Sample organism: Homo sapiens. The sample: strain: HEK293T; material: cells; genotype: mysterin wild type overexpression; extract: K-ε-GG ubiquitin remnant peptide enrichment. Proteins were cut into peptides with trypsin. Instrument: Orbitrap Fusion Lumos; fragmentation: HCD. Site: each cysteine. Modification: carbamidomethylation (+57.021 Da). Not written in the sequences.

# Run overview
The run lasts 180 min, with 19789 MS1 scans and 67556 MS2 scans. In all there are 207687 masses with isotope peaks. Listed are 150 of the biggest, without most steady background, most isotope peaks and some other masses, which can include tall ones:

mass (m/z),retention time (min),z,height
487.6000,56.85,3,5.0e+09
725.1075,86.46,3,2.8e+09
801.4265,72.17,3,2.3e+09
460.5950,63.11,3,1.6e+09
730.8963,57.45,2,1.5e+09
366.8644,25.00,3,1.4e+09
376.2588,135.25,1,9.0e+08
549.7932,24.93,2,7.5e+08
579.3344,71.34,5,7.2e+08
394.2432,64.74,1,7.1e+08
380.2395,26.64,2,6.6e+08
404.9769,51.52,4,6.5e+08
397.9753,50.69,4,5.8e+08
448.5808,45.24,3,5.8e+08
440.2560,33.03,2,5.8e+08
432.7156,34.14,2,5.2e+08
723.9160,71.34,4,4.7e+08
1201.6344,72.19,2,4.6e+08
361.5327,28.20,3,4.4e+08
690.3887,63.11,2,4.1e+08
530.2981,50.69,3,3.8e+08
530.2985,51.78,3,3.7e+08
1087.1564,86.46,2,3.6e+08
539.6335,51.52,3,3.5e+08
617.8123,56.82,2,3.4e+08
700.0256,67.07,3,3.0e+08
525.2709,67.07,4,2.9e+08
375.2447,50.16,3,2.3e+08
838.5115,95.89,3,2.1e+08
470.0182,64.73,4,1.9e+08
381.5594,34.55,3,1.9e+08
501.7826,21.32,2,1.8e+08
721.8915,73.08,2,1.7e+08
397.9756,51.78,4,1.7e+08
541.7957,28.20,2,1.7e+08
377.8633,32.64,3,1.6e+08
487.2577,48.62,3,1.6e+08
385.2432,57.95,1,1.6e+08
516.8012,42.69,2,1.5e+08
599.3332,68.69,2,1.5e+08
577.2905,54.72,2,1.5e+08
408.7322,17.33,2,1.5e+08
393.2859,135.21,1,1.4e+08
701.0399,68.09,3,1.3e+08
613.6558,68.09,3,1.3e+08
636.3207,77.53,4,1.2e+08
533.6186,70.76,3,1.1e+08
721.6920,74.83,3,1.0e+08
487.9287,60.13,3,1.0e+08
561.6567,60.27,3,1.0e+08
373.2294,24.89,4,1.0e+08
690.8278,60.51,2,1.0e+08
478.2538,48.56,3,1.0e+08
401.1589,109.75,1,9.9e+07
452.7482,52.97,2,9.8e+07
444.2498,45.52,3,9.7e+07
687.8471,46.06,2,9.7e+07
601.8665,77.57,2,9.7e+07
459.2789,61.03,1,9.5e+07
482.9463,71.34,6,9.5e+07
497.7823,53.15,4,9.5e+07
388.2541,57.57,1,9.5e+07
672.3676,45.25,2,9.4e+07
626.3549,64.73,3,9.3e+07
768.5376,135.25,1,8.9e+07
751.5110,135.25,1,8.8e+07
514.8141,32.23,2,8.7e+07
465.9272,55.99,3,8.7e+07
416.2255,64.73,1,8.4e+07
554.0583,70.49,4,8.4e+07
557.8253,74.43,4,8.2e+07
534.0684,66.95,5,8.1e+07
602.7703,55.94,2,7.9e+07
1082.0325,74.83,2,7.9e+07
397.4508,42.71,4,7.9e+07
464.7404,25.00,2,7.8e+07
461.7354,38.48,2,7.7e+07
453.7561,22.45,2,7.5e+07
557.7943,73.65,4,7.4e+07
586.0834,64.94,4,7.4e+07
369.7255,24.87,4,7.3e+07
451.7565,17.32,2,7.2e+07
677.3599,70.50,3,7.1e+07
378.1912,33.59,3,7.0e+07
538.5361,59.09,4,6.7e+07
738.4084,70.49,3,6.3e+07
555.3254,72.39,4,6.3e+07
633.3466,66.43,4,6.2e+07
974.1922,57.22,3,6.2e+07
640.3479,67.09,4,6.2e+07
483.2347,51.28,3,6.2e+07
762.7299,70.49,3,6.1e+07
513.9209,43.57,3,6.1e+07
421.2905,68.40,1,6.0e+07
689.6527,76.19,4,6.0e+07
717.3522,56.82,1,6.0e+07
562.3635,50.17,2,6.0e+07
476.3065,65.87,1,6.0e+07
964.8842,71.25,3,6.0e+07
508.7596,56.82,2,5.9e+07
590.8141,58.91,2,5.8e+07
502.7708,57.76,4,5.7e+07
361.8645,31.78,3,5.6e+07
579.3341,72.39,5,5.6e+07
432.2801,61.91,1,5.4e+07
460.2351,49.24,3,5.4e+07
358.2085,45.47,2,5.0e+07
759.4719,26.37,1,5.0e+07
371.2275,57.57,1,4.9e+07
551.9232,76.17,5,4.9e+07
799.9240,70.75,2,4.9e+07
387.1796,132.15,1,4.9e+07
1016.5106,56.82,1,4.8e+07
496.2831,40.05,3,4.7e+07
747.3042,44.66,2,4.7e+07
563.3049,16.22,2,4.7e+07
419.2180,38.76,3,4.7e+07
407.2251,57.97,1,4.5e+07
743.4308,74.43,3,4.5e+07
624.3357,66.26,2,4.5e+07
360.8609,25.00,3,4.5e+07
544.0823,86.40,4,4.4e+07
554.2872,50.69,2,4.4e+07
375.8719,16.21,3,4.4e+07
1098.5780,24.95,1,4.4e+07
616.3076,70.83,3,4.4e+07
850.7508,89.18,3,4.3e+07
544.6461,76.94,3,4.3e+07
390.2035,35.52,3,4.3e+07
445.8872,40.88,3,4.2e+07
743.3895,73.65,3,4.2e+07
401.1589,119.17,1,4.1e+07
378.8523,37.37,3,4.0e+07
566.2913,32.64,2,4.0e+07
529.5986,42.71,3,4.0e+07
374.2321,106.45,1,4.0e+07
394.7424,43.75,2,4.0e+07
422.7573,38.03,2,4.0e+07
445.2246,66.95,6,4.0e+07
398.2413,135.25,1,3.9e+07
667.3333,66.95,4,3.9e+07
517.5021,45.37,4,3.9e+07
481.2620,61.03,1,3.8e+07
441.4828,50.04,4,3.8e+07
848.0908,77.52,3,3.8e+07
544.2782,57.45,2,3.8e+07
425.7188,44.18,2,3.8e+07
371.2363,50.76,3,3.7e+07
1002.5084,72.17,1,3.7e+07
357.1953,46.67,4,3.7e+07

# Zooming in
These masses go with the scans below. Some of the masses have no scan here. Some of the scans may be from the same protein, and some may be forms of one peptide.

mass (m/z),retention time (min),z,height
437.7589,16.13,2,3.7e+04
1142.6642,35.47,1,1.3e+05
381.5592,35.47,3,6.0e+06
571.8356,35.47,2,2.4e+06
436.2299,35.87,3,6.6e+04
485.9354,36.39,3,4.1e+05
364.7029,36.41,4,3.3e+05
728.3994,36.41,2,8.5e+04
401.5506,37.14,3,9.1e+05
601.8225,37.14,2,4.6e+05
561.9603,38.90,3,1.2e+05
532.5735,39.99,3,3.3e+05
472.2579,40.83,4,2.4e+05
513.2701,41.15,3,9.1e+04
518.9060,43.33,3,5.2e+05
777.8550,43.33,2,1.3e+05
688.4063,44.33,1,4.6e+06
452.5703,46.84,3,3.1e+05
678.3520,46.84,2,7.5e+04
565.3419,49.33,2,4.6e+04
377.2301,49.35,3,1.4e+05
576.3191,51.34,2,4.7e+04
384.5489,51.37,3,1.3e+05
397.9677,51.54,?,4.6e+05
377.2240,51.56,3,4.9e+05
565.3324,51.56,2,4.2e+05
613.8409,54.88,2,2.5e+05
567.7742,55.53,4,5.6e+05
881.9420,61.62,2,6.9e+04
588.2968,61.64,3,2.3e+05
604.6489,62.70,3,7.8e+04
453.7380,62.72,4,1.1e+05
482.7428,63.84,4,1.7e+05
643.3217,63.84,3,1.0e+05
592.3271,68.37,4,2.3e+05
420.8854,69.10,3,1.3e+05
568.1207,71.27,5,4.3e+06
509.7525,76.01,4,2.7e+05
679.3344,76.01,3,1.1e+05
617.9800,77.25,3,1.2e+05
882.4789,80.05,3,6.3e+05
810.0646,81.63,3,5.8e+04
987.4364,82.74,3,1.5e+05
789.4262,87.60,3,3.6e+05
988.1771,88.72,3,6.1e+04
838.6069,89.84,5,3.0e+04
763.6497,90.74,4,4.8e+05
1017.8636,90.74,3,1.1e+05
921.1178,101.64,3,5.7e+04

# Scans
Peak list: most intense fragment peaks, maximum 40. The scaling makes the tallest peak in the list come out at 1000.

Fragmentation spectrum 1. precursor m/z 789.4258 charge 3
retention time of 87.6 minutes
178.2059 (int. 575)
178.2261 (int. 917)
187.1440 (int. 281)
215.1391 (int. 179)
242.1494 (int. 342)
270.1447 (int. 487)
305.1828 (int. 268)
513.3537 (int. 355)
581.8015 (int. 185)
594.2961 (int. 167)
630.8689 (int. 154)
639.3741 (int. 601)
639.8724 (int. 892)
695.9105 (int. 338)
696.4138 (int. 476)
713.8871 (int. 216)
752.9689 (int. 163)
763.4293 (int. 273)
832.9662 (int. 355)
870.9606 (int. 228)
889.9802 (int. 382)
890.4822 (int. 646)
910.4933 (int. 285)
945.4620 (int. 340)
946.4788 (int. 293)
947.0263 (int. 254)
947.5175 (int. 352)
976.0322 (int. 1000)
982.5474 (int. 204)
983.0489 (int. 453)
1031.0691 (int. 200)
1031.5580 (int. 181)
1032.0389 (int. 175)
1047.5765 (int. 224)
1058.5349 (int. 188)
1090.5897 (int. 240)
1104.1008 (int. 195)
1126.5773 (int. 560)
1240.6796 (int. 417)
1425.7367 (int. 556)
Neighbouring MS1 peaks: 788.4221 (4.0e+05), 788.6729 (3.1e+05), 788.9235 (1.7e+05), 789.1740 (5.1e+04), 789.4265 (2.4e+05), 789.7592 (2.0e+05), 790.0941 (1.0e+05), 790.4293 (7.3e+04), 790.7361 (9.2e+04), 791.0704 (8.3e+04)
Assigned peaks: 763.4293: y7 | 910.4933: y8 | 1126.5773: y10 | 1425.7367: y12 | 870.9606: y15++ | 976.0322: y17++ | 1240.6796: b11 | 1031.0691: y18-H2O++ | 1031.5580: y18-NH3++ | 270.1447: b3-H2O
Putative peptide: SSLQPITTLGK[+114.0429]SEFGEVFLAK
ID confidence: 90%

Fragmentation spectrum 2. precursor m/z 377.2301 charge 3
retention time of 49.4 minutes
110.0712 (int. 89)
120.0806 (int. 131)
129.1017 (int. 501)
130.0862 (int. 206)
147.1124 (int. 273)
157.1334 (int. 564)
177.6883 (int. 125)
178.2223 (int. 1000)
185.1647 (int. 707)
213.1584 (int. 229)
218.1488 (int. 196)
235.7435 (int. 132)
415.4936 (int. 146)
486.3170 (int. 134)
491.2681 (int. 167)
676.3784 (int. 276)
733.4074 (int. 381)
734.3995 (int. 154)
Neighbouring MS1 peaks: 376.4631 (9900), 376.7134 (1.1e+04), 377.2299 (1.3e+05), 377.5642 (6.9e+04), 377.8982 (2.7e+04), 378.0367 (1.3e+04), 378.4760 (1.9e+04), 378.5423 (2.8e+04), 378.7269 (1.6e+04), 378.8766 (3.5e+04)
Assigned peaks: 147.1124: y1 | 218.1488: y2 | 491.2681: y4 | 733.4074: y5 | 213.1584: b2 | 129.1017: y1-H2O | 130.0862: y1-NH3 | 185.1647: a2
Putative peptide: LVAIK[+114.0429]CIAK
ID confidence: 90%

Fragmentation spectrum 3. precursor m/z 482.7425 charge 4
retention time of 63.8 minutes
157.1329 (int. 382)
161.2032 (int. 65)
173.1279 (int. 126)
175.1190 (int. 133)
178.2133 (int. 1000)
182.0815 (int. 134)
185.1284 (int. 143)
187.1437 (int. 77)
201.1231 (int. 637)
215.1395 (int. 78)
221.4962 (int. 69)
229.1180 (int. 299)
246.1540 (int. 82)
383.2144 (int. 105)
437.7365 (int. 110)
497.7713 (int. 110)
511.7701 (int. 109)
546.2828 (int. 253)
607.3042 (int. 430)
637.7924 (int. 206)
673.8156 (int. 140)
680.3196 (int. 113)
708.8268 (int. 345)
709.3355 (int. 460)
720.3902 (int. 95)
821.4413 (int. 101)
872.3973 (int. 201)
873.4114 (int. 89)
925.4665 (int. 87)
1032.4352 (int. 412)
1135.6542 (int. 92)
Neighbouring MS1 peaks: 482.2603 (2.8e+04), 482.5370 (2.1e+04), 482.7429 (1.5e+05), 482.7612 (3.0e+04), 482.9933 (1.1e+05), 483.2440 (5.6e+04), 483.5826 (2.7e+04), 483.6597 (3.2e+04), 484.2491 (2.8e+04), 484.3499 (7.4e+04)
Assigned peaks: 175.1190: y1 | 246.1540: y2 | 383.2144: y3 | 546.2828: y4 | 709.3355: y5 | 872.3973: y6 | 1032.4352: y7 | 637.7924: y8++ | 708.8268: y10++ | 185.1284: b2 | 157.1329: a2 | 201.1231: internal LD-CO | 229.1180: internal LD
Putative peptide: ALDLVAAK[+114.0429]CYYYHAR
ID confidence: 99%

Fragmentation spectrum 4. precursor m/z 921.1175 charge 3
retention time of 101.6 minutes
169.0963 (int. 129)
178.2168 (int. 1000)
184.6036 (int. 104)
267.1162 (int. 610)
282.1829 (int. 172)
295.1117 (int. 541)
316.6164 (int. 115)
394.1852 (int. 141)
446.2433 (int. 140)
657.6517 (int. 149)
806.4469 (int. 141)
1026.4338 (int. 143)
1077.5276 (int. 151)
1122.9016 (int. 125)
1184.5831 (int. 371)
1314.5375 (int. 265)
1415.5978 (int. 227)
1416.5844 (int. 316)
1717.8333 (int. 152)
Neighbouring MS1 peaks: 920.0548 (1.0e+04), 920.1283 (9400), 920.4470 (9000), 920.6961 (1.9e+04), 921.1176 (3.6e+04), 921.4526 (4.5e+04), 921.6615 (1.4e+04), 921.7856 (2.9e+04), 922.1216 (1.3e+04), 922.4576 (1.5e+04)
Assigned peaks: 1026.4338: y7 | 1314.5375: y10 | 1415.5978: y11 | 1184.5831: y20++ | 295.1117: b2 | 394.1852: b3 | 267.1162: a2 | 169.0963: internal PA | 282.1829: internal PAL
Putative peptide: MYVPALIFGQLLTSSNYDDDEK[+114.0429]K
ID confidence: 55%

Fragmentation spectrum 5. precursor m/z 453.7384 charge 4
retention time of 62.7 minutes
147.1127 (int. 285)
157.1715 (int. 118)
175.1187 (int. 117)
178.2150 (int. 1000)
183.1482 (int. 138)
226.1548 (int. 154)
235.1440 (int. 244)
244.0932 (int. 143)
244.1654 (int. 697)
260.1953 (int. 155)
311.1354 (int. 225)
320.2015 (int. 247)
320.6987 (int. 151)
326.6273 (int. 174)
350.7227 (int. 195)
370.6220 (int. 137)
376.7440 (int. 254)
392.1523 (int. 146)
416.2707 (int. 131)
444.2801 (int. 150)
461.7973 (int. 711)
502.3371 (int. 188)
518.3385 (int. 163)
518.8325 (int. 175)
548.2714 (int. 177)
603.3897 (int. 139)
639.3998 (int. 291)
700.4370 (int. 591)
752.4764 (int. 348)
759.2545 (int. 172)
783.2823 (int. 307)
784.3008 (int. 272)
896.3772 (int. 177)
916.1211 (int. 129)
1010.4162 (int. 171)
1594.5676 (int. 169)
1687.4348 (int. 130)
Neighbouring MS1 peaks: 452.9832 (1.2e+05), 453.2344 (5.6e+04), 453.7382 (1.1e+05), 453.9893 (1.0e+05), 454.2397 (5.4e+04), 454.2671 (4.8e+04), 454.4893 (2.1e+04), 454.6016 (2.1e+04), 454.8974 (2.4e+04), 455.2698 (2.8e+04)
Assigned peaks: 147.1127: y1 | 260.1953: y2 | 502.3371: y3 | 639.3998: y4 | 320.2015: y4++ | 752.4764: y5 | 376.7440: y5++ | 461.7973: y7++ | 518.3385: y8++
Putative peptide: EGSMENEIAVLHK[+114.0429]IK
ID confidence: 98%

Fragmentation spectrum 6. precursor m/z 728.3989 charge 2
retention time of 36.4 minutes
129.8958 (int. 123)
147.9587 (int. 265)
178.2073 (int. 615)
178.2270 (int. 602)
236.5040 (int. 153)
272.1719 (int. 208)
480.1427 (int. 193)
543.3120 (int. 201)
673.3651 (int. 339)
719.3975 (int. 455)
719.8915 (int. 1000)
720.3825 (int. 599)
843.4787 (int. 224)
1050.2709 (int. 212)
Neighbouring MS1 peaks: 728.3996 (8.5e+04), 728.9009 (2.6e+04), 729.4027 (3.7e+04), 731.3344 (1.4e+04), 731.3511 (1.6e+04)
Assigned peaks: 272.1719: y2 | 673.3651: y6 | 843.4787: y8 | 543.3120: y9++ | 719.3975: parent-H2O++ | 719.8915: parent-NH3++
Putative peptide: QLEK[+114.0429]AVSGKEPR
ID confidence: 90%

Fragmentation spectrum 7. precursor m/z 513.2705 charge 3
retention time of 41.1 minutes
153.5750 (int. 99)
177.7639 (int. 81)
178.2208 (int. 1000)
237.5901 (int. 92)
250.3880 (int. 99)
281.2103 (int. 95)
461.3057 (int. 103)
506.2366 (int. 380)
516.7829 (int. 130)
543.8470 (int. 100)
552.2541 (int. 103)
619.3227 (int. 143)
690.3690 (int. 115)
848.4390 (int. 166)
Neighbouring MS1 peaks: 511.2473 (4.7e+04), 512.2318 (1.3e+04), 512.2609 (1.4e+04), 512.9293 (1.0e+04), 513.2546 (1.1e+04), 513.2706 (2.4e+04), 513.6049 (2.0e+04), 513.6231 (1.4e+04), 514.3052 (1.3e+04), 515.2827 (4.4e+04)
Assigned peaks: 848.4390: y7 | 516.7829: y9++ | 506.2366: b4 | 619.3227: b5 | 690.3690: b6
Putative peptide: RAYDIAGSTK[+114.0429]DVK
ID confidence: 85%
Other possibilities: RAYDIAGSTKDVK[+114.0429] - 5%
Localization is not certain.

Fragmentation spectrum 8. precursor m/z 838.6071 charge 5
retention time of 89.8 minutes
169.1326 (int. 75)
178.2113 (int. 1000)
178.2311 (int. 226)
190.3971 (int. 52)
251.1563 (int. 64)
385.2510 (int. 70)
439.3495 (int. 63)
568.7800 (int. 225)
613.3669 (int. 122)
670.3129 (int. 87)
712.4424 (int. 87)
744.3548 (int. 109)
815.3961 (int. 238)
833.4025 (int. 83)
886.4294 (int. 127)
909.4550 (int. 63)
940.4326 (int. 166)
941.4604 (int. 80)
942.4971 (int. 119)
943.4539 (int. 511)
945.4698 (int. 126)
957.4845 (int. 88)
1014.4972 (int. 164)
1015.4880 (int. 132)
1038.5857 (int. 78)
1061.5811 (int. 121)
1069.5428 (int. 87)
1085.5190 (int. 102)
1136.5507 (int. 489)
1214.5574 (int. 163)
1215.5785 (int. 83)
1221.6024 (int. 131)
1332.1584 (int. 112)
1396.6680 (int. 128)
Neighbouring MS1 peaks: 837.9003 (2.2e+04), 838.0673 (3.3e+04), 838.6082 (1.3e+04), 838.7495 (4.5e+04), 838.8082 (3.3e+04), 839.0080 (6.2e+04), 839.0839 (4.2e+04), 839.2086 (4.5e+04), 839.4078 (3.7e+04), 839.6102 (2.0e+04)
Assigned peaks: 940.4326: y8 | 1136.5507: y10 | 568.7800: y10++ | 942.4971: b8
Putative peptide: SK[+114.0429]GHGFITPADGGPDIFLHISDVEGEYVPVEGDEVTYK
ID confidence: 60%

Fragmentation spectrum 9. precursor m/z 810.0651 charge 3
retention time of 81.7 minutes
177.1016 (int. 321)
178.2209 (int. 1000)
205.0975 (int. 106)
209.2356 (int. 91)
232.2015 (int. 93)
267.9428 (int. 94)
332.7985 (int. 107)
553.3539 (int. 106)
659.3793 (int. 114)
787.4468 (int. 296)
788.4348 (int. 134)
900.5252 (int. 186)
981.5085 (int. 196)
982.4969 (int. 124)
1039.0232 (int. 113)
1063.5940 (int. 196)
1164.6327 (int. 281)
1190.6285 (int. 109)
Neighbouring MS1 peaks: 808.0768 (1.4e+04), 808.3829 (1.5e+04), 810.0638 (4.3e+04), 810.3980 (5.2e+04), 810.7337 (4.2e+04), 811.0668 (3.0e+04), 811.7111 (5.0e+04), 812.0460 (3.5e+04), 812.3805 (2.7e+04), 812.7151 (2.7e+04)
Assigned peaks: 659.3793: y4 | 787.4468: y5 | 900.5252: y6 | 1063.5940: y7 | 1164.6327: y8 | 981.5085: y15++ | 1039.0232: y16++ | 205.0975: b2 | 177.1016: a2
Putative peptide: GFFDPNTEENLTYLQLK[+114.0429]ER
ID confidence: 90%

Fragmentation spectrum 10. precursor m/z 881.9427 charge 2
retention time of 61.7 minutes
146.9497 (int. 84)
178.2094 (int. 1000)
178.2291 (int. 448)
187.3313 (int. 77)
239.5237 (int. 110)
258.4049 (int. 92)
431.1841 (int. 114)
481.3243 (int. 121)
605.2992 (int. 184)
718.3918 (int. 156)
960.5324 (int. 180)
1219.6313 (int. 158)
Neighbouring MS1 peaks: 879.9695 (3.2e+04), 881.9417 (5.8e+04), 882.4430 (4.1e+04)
Assigned peaks: 605.2992: y5 | 718.3918: y6 | 960.5324: y7 | 1219.6313: y9 | 431.1841: b4
Putative peptide: ISDDLMQK[+114.0429]ISTQNR
ID confidence: 90%

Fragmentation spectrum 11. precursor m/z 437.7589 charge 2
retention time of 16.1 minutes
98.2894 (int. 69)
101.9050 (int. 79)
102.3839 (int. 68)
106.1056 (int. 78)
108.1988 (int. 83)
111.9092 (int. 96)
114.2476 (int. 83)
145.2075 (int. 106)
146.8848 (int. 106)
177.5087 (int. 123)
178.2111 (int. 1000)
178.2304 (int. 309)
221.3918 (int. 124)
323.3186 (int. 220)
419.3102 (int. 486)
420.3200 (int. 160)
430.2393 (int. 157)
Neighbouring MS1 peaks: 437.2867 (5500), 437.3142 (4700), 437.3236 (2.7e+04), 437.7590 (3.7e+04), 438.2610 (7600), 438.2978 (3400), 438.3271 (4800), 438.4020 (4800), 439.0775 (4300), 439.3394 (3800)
Assigned peaks: 430.2393: b4
Putative peptide: SSVRVAQK
ID confidence: 25%

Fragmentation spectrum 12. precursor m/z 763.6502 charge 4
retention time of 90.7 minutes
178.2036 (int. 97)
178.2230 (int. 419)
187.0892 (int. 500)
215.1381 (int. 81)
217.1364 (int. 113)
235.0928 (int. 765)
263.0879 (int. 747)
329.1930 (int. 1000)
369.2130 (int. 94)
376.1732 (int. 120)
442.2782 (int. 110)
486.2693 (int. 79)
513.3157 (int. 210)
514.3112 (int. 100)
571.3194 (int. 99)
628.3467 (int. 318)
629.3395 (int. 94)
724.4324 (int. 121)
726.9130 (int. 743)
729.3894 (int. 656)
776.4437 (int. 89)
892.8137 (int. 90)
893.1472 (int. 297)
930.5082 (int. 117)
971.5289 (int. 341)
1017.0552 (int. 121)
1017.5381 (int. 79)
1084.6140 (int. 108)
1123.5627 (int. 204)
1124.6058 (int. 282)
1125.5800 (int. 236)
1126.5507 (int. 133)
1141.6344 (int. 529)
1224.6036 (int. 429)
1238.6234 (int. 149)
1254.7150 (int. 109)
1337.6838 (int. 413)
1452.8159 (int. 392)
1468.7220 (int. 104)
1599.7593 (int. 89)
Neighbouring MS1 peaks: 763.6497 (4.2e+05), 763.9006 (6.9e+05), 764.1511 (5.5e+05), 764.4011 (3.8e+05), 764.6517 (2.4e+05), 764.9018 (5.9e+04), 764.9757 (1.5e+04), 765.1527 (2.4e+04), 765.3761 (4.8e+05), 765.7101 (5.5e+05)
Assigned peaks: 329.1930: y3 | 442.2782: y4 | 513.3157: y5 | 628.3467: y6 | 729.3894: y7 | 971.5289: y8 | 486.2693: y8++ | 1084.6140: y9 | 1141.6344: y10 | 571.3194: y10++ | 1254.7150: y11 | 1452.8159: y13 | 726.9130: y13++ | 776.4437: y14++ | 1017.0552: y18++ | 892.8137: y24+++ | 930.5082: y25+++ | 263.0879: b2 | 376.1732: b3 | 1599.7593: b14 | 1124.6058: y10-NH3 | 235.0928: a2 | 215.1381: internal IT | 369.2130: internal AVPT | 724.4324: internal PTLGLK[+114.0429]
Putative peptide: MMITSQDVLHSWAVPTLGLK[+114.0429]TDAIPGR
ID confidence: 99%

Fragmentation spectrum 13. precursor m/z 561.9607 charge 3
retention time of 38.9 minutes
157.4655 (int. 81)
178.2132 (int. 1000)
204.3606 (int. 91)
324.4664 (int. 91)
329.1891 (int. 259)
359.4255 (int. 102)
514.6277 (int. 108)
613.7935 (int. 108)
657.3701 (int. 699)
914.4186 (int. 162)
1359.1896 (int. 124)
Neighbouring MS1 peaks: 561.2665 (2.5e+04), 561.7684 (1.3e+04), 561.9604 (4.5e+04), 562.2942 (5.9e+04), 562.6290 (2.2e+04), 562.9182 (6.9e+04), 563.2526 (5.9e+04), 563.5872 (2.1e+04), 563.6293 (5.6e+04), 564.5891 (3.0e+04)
Assigned peaks: 657.3701: y6 | 329.1891: y6++ | 914.4186: b8
Putative peptide: EKQDEQVGLPGK[+114.0429]GGK
ID confidence: 45%
Other possibilities: EKQDEQVGLPGKGGK[+114.0429] - 15%
Localization is not certain.

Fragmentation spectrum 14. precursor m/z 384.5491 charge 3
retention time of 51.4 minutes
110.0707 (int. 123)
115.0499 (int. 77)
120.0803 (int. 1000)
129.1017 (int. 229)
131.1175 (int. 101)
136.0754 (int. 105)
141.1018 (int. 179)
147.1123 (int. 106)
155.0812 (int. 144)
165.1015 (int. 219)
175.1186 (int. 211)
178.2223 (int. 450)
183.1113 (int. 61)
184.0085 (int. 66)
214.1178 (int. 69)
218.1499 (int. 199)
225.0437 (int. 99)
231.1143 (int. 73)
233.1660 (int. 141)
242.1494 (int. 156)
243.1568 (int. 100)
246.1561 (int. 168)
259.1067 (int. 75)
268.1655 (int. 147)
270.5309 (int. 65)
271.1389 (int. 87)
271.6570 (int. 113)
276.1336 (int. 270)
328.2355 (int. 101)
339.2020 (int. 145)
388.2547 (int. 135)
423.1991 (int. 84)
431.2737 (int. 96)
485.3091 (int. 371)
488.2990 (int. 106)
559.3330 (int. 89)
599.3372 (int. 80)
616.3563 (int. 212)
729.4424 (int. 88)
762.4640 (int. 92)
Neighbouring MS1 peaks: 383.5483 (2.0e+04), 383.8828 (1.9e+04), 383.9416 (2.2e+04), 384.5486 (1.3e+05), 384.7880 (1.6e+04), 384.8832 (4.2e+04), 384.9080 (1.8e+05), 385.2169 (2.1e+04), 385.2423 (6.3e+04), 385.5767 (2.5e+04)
Assigned peaks: 175.1186: y1 | 246.1561: y2 | 488.2990: y3 | 616.3563: y4 | 729.4424: y5 | 276.1336: b2 | 423.1991: b3 | 599.3372: y4-NH3 | 259.1067: b2-NH3 | 120.0803: F immonium
Putative peptide: FQFLQK[+114.0429]AR
ID confidence: 99%

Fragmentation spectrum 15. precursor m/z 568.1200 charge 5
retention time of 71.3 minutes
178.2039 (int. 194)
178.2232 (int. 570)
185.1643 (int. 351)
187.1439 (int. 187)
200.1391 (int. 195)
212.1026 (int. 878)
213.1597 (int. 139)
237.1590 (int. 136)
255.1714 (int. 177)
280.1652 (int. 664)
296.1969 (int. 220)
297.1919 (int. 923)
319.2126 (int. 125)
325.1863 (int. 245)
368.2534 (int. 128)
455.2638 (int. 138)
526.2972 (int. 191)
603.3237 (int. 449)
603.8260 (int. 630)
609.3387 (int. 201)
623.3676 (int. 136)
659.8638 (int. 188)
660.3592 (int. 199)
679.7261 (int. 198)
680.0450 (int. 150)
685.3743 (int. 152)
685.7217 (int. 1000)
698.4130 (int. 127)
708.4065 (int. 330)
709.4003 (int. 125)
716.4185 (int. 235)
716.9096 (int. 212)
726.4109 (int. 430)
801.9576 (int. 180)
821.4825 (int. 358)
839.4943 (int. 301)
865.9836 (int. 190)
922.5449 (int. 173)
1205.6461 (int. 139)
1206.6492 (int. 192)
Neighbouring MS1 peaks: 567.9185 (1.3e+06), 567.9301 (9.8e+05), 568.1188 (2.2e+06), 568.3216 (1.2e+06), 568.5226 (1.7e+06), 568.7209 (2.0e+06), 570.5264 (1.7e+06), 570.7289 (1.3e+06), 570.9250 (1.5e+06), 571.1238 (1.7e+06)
Assigned peaks: none made
Putative peptide: unidentified

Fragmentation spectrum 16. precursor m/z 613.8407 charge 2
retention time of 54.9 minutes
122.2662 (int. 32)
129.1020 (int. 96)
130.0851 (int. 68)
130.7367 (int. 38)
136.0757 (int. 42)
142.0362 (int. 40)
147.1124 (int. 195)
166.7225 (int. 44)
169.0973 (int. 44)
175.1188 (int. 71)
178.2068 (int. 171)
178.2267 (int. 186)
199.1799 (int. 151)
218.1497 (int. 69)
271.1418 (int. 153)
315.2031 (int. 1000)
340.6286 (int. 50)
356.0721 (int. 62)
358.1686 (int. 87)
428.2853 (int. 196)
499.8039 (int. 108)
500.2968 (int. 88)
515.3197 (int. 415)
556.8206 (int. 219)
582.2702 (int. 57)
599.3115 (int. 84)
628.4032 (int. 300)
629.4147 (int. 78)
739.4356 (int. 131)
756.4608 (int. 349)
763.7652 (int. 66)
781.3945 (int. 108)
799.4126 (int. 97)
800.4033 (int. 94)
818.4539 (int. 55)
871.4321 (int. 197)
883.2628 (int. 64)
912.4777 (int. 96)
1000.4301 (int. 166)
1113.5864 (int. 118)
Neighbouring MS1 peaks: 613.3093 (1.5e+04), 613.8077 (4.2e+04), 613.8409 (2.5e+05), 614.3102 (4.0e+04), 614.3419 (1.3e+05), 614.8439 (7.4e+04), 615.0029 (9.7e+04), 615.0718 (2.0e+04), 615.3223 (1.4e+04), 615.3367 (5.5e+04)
Assigned peaks: 147.1124: y1 | 218.1497: y2 | 315.2031: y3 | 428.2853: y4 | 515.3197: y5 | 628.4032: y6 | 756.4608: y7 | 499.8039: y8++ | 912.4777: b7 | 129.1020: y1-H2O | 130.0851: y1-NH3 | 739.4356: y7-NH3 | 169.0973: internal PA | 599.3115: internal DK[+114.0429]QI
Putative peptide: [+42.0106]-ADK[+114.0429]QISLPAK
ID confidence: 99%

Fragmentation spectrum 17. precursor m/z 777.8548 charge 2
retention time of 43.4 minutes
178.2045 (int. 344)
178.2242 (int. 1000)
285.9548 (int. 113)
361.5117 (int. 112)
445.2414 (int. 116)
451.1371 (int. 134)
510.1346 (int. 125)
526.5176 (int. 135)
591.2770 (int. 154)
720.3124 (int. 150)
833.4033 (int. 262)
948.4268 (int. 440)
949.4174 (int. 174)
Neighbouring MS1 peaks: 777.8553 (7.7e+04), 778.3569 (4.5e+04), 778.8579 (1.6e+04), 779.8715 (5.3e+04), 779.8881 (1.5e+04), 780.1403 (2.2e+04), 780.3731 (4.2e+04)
Assigned peaks: 591.2770: y5 | 720.3124: y6 | 833.4033: y7 | 948.4268: y8
Putative peptide: SYNK[+114.0429]DLESAEER
ID confidence: 90%

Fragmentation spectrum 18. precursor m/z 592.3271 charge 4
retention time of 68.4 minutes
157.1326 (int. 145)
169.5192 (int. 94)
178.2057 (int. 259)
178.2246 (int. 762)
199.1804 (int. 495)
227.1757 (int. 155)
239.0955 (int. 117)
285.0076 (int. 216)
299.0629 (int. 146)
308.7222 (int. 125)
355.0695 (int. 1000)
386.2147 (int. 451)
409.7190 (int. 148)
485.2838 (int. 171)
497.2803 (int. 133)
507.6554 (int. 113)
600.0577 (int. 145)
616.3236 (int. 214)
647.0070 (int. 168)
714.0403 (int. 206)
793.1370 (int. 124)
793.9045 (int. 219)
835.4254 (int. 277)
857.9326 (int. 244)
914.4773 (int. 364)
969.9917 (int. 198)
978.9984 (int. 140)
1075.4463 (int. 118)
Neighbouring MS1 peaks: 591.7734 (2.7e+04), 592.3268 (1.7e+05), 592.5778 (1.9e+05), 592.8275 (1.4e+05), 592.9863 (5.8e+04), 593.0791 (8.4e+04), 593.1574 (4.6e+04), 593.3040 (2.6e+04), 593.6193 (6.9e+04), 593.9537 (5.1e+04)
Assigned peaks: 386.2147: y3 | 485.2838: y4 | 616.3236: y5 | 793.9045: y12++ | 857.9326: y13++ | 914.4773: y14++ | 714.0403: y17+++ | 227.1757: b2 | 969.9917: y15-NH3++ | 199.1804: a2
Putative peptide: LLALQLQK[+114.0429]EVDKEQMVPNR
ID confidence: 60%
Other possibilities: LLALQLQKEVDK[+114.0429]EQMVPNR - 30%
Localization is not certain.

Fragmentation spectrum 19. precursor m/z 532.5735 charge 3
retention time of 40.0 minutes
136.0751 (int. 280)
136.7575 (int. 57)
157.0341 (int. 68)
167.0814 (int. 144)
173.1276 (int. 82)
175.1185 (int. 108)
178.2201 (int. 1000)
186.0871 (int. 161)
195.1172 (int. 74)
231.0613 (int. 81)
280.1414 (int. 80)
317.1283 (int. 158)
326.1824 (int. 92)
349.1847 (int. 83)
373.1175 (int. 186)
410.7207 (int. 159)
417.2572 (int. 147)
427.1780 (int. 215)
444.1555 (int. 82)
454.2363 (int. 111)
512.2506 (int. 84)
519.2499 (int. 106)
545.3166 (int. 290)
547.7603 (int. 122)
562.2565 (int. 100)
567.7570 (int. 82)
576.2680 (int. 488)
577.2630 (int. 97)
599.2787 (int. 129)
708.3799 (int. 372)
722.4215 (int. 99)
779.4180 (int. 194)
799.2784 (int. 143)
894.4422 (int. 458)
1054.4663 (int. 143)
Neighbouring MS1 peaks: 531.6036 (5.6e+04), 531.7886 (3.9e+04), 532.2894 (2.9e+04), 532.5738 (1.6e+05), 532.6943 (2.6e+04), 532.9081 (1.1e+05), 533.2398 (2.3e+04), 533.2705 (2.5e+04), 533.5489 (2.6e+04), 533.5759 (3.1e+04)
Assigned peaks: 175.1185: y1 | 417.2572: y2 | 545.3166: y3 | 708.3799: y4 | 779.4180: y5 | 894.4422: y6 | 1054.4663: y7 | 576.2680: y8++ | 317.1283: b3 | 567.7570: y8-NH3++ | 427.1780: b4-H2O | 186.0871: internal GQ | 373.1175: internal PCD | 444.1555: internal PCDA | 136.0751: Y immonium
Putative peptide: QMGQPCDAYQK[+114.0429]R
ID confidence: 99%

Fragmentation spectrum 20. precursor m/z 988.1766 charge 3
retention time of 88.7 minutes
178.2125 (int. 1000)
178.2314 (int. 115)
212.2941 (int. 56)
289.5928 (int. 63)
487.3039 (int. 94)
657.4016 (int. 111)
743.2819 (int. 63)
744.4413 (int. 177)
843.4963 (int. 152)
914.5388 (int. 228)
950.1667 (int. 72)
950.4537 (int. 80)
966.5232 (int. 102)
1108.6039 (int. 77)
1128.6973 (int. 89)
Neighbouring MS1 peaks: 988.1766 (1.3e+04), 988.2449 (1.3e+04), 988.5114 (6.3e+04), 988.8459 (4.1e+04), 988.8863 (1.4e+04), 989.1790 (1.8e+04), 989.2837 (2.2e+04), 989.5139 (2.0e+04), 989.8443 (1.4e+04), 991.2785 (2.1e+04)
Assigned peaks: 487.3039: y5 | 657.4016: y7 | 744.4413: y8 | 843.4963: y9 | 914.5388: y10
Putative peptide: NSTECTLILTEGDSAK[+114.0429]TLAVSGLGVVGR
ID confidence: 60%

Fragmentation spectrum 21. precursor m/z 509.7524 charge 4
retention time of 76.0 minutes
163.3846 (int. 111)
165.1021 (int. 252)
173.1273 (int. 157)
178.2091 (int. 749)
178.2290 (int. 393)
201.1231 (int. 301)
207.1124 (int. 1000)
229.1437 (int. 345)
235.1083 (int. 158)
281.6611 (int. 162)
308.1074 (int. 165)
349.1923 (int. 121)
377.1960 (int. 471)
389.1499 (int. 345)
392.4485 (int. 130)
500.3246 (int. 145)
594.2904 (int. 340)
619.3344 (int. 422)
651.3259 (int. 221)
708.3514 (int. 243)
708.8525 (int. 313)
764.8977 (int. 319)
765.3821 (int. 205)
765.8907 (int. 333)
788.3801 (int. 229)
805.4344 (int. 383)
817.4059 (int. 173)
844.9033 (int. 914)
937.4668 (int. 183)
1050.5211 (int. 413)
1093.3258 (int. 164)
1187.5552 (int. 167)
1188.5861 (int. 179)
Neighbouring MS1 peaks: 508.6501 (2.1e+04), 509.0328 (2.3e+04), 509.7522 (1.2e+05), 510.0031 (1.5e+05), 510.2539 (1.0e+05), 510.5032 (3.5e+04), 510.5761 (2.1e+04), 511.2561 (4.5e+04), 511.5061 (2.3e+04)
Assigned peaks: 377.1960: y3 | 619.3344: y4 | 805.4344: y6 | 1050.5211: y8 | 594.2904: y9++ | 708.3514: y11++ | 764.8977: y12++ | 844.9033: y13++ | 201.1231: b2 | 173.1273: a2 | 207.1124: internal SF-CO | 235.1083: internal SF | 308.1074: internal FC | 389.1499: internal CLD | 708.8525: y11++ M+1
Putative peptide: ISFCLDIHNMSVK[+114.0429]AMR
ID confidence: 99%

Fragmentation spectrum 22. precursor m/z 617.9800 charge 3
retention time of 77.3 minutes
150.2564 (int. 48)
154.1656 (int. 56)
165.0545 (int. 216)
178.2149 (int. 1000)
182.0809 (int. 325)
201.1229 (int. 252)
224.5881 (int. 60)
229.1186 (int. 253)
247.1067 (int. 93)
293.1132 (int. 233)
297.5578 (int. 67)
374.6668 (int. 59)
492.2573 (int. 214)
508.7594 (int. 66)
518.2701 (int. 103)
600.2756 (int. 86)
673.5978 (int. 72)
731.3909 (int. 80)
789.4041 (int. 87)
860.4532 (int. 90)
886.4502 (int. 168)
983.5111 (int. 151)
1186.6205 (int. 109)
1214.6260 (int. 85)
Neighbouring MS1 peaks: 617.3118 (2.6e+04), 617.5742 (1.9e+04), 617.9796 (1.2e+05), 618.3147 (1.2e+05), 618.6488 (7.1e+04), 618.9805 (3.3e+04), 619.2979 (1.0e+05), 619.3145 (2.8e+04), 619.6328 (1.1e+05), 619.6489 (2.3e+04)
Assigned peaks: none made
Putative peptide: not identified

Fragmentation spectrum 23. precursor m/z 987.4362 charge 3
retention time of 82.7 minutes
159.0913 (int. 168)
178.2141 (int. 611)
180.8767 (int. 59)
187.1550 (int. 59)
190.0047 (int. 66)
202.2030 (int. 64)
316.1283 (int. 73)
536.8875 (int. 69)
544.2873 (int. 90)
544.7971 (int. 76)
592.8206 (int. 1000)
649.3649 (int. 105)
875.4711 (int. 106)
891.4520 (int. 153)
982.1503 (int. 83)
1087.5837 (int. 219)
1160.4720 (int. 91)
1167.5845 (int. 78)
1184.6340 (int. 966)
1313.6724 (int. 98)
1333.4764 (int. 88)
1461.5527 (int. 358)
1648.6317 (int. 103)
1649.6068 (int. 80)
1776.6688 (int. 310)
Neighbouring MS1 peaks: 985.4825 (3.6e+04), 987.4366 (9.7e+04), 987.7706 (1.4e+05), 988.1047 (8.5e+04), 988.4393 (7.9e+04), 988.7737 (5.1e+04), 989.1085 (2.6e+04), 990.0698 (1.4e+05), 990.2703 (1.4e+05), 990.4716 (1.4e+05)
Assigned peaks: 891.4520: y7 | 1087.5837: y9 | 544.2873: y9++ | 1184.6340: y10 | 592.8206: y10++ | 1313.6724: y11 | 1160.4720: b9 | 1461.5527: b12 | 1776.6688: b14 | 316.1283: internal EW | 649.3649: internal PPVIQN | 159.0913: W immonium
Putative peptide: KPEDWDEEMDGEWEPPVIQNPEYK
ID confidence: 90%

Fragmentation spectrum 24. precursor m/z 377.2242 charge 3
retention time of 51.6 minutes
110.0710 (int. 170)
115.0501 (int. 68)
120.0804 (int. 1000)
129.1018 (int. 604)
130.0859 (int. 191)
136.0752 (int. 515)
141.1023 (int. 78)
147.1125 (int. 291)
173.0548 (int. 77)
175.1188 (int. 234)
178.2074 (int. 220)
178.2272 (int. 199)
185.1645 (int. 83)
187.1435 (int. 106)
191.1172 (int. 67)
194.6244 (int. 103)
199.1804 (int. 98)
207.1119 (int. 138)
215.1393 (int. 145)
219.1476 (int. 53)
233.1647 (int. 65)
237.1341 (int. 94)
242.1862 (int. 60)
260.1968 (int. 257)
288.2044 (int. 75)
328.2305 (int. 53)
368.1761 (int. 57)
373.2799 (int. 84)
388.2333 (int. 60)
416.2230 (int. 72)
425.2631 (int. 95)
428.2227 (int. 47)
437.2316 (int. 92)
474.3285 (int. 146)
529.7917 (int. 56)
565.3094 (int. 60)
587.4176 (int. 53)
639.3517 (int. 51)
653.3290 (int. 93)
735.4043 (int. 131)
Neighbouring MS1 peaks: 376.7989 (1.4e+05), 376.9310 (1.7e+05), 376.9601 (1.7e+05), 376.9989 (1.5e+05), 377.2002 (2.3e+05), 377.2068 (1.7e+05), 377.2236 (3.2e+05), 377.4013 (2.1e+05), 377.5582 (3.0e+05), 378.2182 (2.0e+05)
Assigned peaks: 147.1125: y1 | 260.1968: y2 | 373.2799: y3 | 187.1435: y3++ | 474.3285: y4 | 587.4176: y5 | 173.0548: b2 | 129.1018: y1-H2O | 130.0859: y1-NH3 | 242.1862: y2-H2O
Putative peptide: DGQK[+114.0429]LTLLK
ID confidence: 99%

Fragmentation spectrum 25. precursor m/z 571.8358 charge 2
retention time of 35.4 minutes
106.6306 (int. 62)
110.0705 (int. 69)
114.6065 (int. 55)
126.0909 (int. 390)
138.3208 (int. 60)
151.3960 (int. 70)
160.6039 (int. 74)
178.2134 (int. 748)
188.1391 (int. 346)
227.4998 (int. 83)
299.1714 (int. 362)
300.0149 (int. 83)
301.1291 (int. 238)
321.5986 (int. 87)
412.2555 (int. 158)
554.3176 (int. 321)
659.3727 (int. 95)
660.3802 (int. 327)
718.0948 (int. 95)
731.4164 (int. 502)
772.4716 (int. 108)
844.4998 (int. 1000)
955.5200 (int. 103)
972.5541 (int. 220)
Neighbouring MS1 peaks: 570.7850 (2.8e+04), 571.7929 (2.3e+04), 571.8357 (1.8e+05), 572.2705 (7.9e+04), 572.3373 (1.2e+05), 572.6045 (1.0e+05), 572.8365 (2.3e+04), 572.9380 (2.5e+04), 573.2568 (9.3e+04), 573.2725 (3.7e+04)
Assigned peaks: 731.4164: y5 | 844.4998: y6 | 299.1714: b3 | 412.2555: b4
Putative peptide: ALNLQK[+114.0429]VSR
ID confidence: 90%

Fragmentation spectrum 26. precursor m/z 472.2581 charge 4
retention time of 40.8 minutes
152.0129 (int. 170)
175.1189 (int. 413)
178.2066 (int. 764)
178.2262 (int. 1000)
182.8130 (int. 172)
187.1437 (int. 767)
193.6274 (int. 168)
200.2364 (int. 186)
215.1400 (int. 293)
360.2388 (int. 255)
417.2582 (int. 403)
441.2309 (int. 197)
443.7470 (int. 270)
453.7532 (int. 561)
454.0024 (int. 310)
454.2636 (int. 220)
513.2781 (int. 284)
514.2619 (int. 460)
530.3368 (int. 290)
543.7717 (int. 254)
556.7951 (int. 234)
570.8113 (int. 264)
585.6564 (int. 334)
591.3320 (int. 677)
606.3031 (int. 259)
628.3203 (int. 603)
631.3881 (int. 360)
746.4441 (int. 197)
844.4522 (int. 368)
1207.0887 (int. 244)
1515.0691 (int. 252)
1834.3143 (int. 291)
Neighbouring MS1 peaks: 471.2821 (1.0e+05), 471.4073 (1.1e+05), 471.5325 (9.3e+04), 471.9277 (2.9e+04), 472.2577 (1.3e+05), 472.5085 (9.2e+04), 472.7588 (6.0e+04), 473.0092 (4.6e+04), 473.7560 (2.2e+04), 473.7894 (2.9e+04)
Assigned peaks: 175.1189: y1 | 417.2582: y2 | 530.3368: y3 | 631.3881: y4 | 513.2781: b4 | 514.2619: b8++ | 570.8113: b9++ | 628.3203: b10++ | 441.2309: b7-NH3++
Putative peptide: LRNEKEQELDTLK[+114.0429]R
ID confidence: 99%

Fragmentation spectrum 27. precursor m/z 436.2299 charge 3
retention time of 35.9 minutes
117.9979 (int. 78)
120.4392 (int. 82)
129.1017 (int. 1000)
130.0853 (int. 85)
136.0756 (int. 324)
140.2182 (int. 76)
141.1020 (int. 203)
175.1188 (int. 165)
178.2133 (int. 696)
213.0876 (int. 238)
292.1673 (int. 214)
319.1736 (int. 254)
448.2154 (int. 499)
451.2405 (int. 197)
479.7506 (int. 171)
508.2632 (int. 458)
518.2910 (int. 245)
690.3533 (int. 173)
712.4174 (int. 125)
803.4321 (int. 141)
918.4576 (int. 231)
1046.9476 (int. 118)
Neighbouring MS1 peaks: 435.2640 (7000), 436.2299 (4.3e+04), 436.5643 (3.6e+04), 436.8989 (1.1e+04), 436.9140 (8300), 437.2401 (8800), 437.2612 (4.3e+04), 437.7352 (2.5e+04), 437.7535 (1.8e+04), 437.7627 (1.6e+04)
Assigned peaks: 175.1188: y1 | 319.1736: y3 | 448.2154: y4 | 690.3533: y5 | 803.4321: y6 | 918.4576: y7 | 508.2632: y8++ | 292.1673: b2 | 213.0876: internal PD | 136.0756: Y immonium
Putative peptide: YKPDLK[+114.0429]EGSR
ID confidence: 99%

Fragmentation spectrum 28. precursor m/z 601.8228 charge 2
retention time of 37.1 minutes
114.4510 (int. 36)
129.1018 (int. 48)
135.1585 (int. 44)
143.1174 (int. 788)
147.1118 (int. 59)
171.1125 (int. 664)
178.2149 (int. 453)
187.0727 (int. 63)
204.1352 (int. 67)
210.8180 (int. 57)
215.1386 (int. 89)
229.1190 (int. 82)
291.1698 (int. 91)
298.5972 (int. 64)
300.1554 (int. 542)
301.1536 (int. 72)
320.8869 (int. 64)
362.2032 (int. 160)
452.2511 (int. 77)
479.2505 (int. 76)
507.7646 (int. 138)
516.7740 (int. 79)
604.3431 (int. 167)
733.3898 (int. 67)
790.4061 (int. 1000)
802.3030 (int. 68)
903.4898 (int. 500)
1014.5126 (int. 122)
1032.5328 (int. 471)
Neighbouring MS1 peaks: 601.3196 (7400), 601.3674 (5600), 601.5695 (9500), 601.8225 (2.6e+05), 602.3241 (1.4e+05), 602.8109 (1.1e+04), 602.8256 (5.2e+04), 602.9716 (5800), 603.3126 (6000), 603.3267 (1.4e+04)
Assigned peaks: 147.1118: y1 | 204.1352: y2 | 291.1698: y3 | 362.2032: y4 | 604.3431: y5 | 733.3898: y6 | 790.4061: y7 | 903.4898: y8 | 452.2511: y8++ | 1032.5328: y9 | 516.7740: y9++ | 171.1125: b2 | 300.1554: b3 | 129.1018: y1-H2O | 1014.5126: y9-H2O | 507.7646: y9-H2O++ | 143.1174: a2 | 187.0727: internal GE | 229.1190: internal VE
Putative peptide: AVELGEK[+114.0429]ASGK
ID confidence: 99%

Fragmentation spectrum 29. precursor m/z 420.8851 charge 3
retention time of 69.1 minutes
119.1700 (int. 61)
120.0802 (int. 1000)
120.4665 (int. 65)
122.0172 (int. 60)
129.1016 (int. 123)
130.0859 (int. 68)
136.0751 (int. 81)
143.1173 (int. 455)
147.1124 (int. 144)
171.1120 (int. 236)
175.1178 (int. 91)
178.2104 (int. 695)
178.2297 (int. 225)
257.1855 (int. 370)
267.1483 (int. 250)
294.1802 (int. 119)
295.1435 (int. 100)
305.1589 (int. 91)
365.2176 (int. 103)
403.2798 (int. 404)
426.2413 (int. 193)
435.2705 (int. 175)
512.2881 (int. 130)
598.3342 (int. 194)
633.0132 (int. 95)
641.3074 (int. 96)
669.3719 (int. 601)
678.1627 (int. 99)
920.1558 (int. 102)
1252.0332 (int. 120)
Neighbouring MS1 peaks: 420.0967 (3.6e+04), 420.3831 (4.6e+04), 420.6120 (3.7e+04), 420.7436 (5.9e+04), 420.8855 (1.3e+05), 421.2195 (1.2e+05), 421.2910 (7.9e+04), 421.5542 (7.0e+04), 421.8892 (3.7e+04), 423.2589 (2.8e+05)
Assigned peaks: 147.1124: y1 | 294.1802: y2 | 365.2176: y3 | 512.2881: y4 | 426.2413: y6++ | 295.1435: b2 | 129.1016: y1-H2O | 130.0859: y1-NH3 | 267.1483: a2 | 120.0802: F immonium
Putative peptide: FFDPK[+114.0429]FAFK
ID confidence: 99%

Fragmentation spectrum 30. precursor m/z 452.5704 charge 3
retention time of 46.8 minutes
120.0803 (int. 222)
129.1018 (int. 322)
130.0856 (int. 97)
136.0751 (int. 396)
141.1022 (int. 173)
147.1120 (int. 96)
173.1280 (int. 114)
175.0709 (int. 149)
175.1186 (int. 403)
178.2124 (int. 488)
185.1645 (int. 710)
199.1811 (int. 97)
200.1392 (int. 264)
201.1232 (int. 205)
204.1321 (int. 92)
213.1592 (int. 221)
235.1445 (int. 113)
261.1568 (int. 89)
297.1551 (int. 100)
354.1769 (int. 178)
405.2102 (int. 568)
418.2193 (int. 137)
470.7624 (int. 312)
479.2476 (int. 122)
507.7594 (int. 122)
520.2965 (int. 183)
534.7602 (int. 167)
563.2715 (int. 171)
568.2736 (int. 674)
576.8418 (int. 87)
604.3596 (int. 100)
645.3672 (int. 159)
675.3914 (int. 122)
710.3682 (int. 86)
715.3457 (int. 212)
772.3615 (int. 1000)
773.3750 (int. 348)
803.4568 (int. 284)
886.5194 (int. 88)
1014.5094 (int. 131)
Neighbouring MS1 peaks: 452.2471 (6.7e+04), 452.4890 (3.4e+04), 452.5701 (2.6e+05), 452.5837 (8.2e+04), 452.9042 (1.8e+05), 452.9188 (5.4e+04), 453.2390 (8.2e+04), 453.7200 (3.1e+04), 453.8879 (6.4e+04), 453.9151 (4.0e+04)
Assigned peaks: 175.1186: y1 | 405.2102: y3 | 568.2736: y4 | 715.3457: y5 | 772.3615: y6 | 1014.5094: y7 | 507.7594: y7++ | 213.1592: b2 | 563.2715: y8-H2O++ | 185.1645: a2 | 120.0803: F immonium | 136.0751: Y immonium
Putative peptide: IVEK[+114.0429]GFYTER
ID confidence: 99%

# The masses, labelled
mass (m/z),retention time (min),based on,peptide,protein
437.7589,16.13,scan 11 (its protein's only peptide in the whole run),SSVRVAQK (only a guess),"SETD5, if the peptide is right (rests on one peptide)"
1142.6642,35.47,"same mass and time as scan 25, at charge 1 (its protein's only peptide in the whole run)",ALNLQK[+114.0429]VSR,EP400 (rests on one peptide)
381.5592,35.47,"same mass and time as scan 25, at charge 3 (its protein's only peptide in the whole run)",ALNLQK[+114.0429]VSR,EP400 (rests on one peptide)
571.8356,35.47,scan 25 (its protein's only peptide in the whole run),ALNLQK[+114.0429]VSR,EP400 (rests on one peptide)
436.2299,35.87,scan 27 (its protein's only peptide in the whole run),YKPDLK[+114.0429]EGSR,SON (rests on one peptide)
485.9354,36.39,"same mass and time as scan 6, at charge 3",QLEK[+114.0429]AVSGKEPR,PSMD3
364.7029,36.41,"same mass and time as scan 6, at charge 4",QLEK[+114.0429]AVSGKEPR,PSMD3
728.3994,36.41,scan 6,QLEK[+114.0429]AVSGKEPR,PSMD3
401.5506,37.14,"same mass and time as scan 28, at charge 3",AVELGEK[+114.0429]ASGK,USP7
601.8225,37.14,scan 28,AVELGEK[+114.0429]ASGK,USP7
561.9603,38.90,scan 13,EKQDEQVGLPGK[+114.0429]GGK (only a guess),"TOP2A, if the peptide is right"
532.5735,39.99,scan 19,QMGQPCDAYQK[+114.0429]R,DSP
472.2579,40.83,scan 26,LRNEKEQELDTLK[+114.0429]R,TOP2A
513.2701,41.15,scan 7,RAYDIAGSTK[+114.0429]DVK (site uncertain),TOP2A
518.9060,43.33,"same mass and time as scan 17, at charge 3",SYNK[+114.0429]DLESAEER,PSMD3
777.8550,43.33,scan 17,SYNK[+114.0429]DLESAEER,PSMD3
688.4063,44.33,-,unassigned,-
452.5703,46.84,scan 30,IVEK[+114.0429]GFYTER,CAMK1
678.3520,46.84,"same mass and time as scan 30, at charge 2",IVEK[+114.0429]GFYTER,CAMK1
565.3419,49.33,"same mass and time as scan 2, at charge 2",LVAIK[+114.0429]CIAK,CAMK1
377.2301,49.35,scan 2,LVAIK[+114.0429]CIAK,CAMK1
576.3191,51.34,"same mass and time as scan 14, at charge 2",FQFLQK[+114.0429]AR,FTSJ3
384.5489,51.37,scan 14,FQFLQK[+114.0429]AR,FTSJ3
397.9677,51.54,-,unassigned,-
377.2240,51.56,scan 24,DGQK[+114.0429]LTLLK,SLC25A22
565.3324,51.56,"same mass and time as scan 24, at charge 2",DGQK[+114.0429]LTLLK,SLC25A22
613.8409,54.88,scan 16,[+42.0106]-ADK[+114.0429]QISLPAK,SLC25A22
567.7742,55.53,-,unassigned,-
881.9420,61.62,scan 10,ISDDLMQK[+114.0429]ISTQNR,PSMD3
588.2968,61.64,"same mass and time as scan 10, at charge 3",ISDDLMQK[+114.0429]ISTQNR,PSMD3
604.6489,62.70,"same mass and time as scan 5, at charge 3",EGSMENEIAVLHK[+114.0429]IK,CAMK1
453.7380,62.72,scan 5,EGSMENEIAVLHK[+114.0429]IK,CAMK1
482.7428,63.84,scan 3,ALDLVAAK[+114.0429]CYYYHAR,PSMD3
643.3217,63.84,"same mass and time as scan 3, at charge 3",ALDLVAAK[+114.0429]CYYYHAR,PSMD3
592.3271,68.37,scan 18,LLALQLQK[+114.0429]EVDKEQMVPNR (site uncertain),RNF168
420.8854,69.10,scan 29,FFDPK[+114.0429]FAFK,FTSJ3
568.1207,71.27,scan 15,unassigned,-
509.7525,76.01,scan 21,ISFCLDIHNMSVK[+114.0429]AMR,PSMD3
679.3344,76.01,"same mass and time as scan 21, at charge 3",ISFCLDIHNMSVK[+114.0429]AMR,PSMD3
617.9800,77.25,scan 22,unassigned,-
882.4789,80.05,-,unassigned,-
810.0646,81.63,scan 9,GFFDPNTEENLTYLQLK[+114.0429]ER,DSP
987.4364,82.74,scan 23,KPEDWDEEMDGEWEPPVIQNPEYK,CALR
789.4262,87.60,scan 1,SSLQPITTLGK[+114.0429]SEFGEVFLAK,PTK7
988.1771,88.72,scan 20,NSTECTLILTEGDSAK[+114.0429]TLAVSGLGVVGR (uncertain),"TOP2A, if the peptide is right"
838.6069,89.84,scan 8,SK[+114.0429]GHGFITPADGGPDIFLHISDVEGEYVPVEGDEVTYK (uncertain),"CARHSP1, if the peptide is right"
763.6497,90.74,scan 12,MMITSQDVLHSWAVPTLGLK[+114.0429]TDAIPGR,MT-CO2
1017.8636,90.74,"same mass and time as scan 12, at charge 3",MMITSQDVLHSWAVPTLGLK[+114.0429]TDAIPGR,MT-CO2
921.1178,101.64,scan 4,MYVPALIFGQLLTSSNYDDDEK[+114.0429]K (uncertain),"TOP2A, if the peptide is right"

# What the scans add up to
- Scans 2, 5 and 30: 3 peptides of Calcium/calmodulin-dependent protein kinase type 1 (CAMK1, Q14012). These scans cover residues 45-53, 60-74 and 107-116 of its 370 residues.
- Scans 3, 6, 10, 17 and 21: 5 peptides of 26S proteasome non-ATPase regulatory subunit 3 (PSMD3, O43242). These scans cover residues 81-92, 187-200, 202-216, 480-495 and 500-511 of its 534 residues.
- Scans 7 and 26: 2 peptides of DNA topoisomerase 2-alpha (TOP2A, P11388). These scans cover residues 242-254 and 1147-1160 of its 1531 residues. Scans 4, 13 and 20 may belong here too.
- Scans 9 and 19: 2 peptides of Desmoplakin (DSP, P15924). These scans cover residues 130-141 and 2414-2432 of its 2871 residues.
- Scans 14 and 29: 2 peptides of pre-rRNA 2'-O-ribose RNA methyltransferase FTSJ3 (FTSJ3, Q8IY81). These scans cover residues 39-46 and 210-218 of its 847 residues.
- Scans 16 and 24: 2 peptides of Mitochondrial glutamate carrier 1 (SLC25A22, Q9H936). These scans cover residues 2-11 and 97-105 of its 323 residues.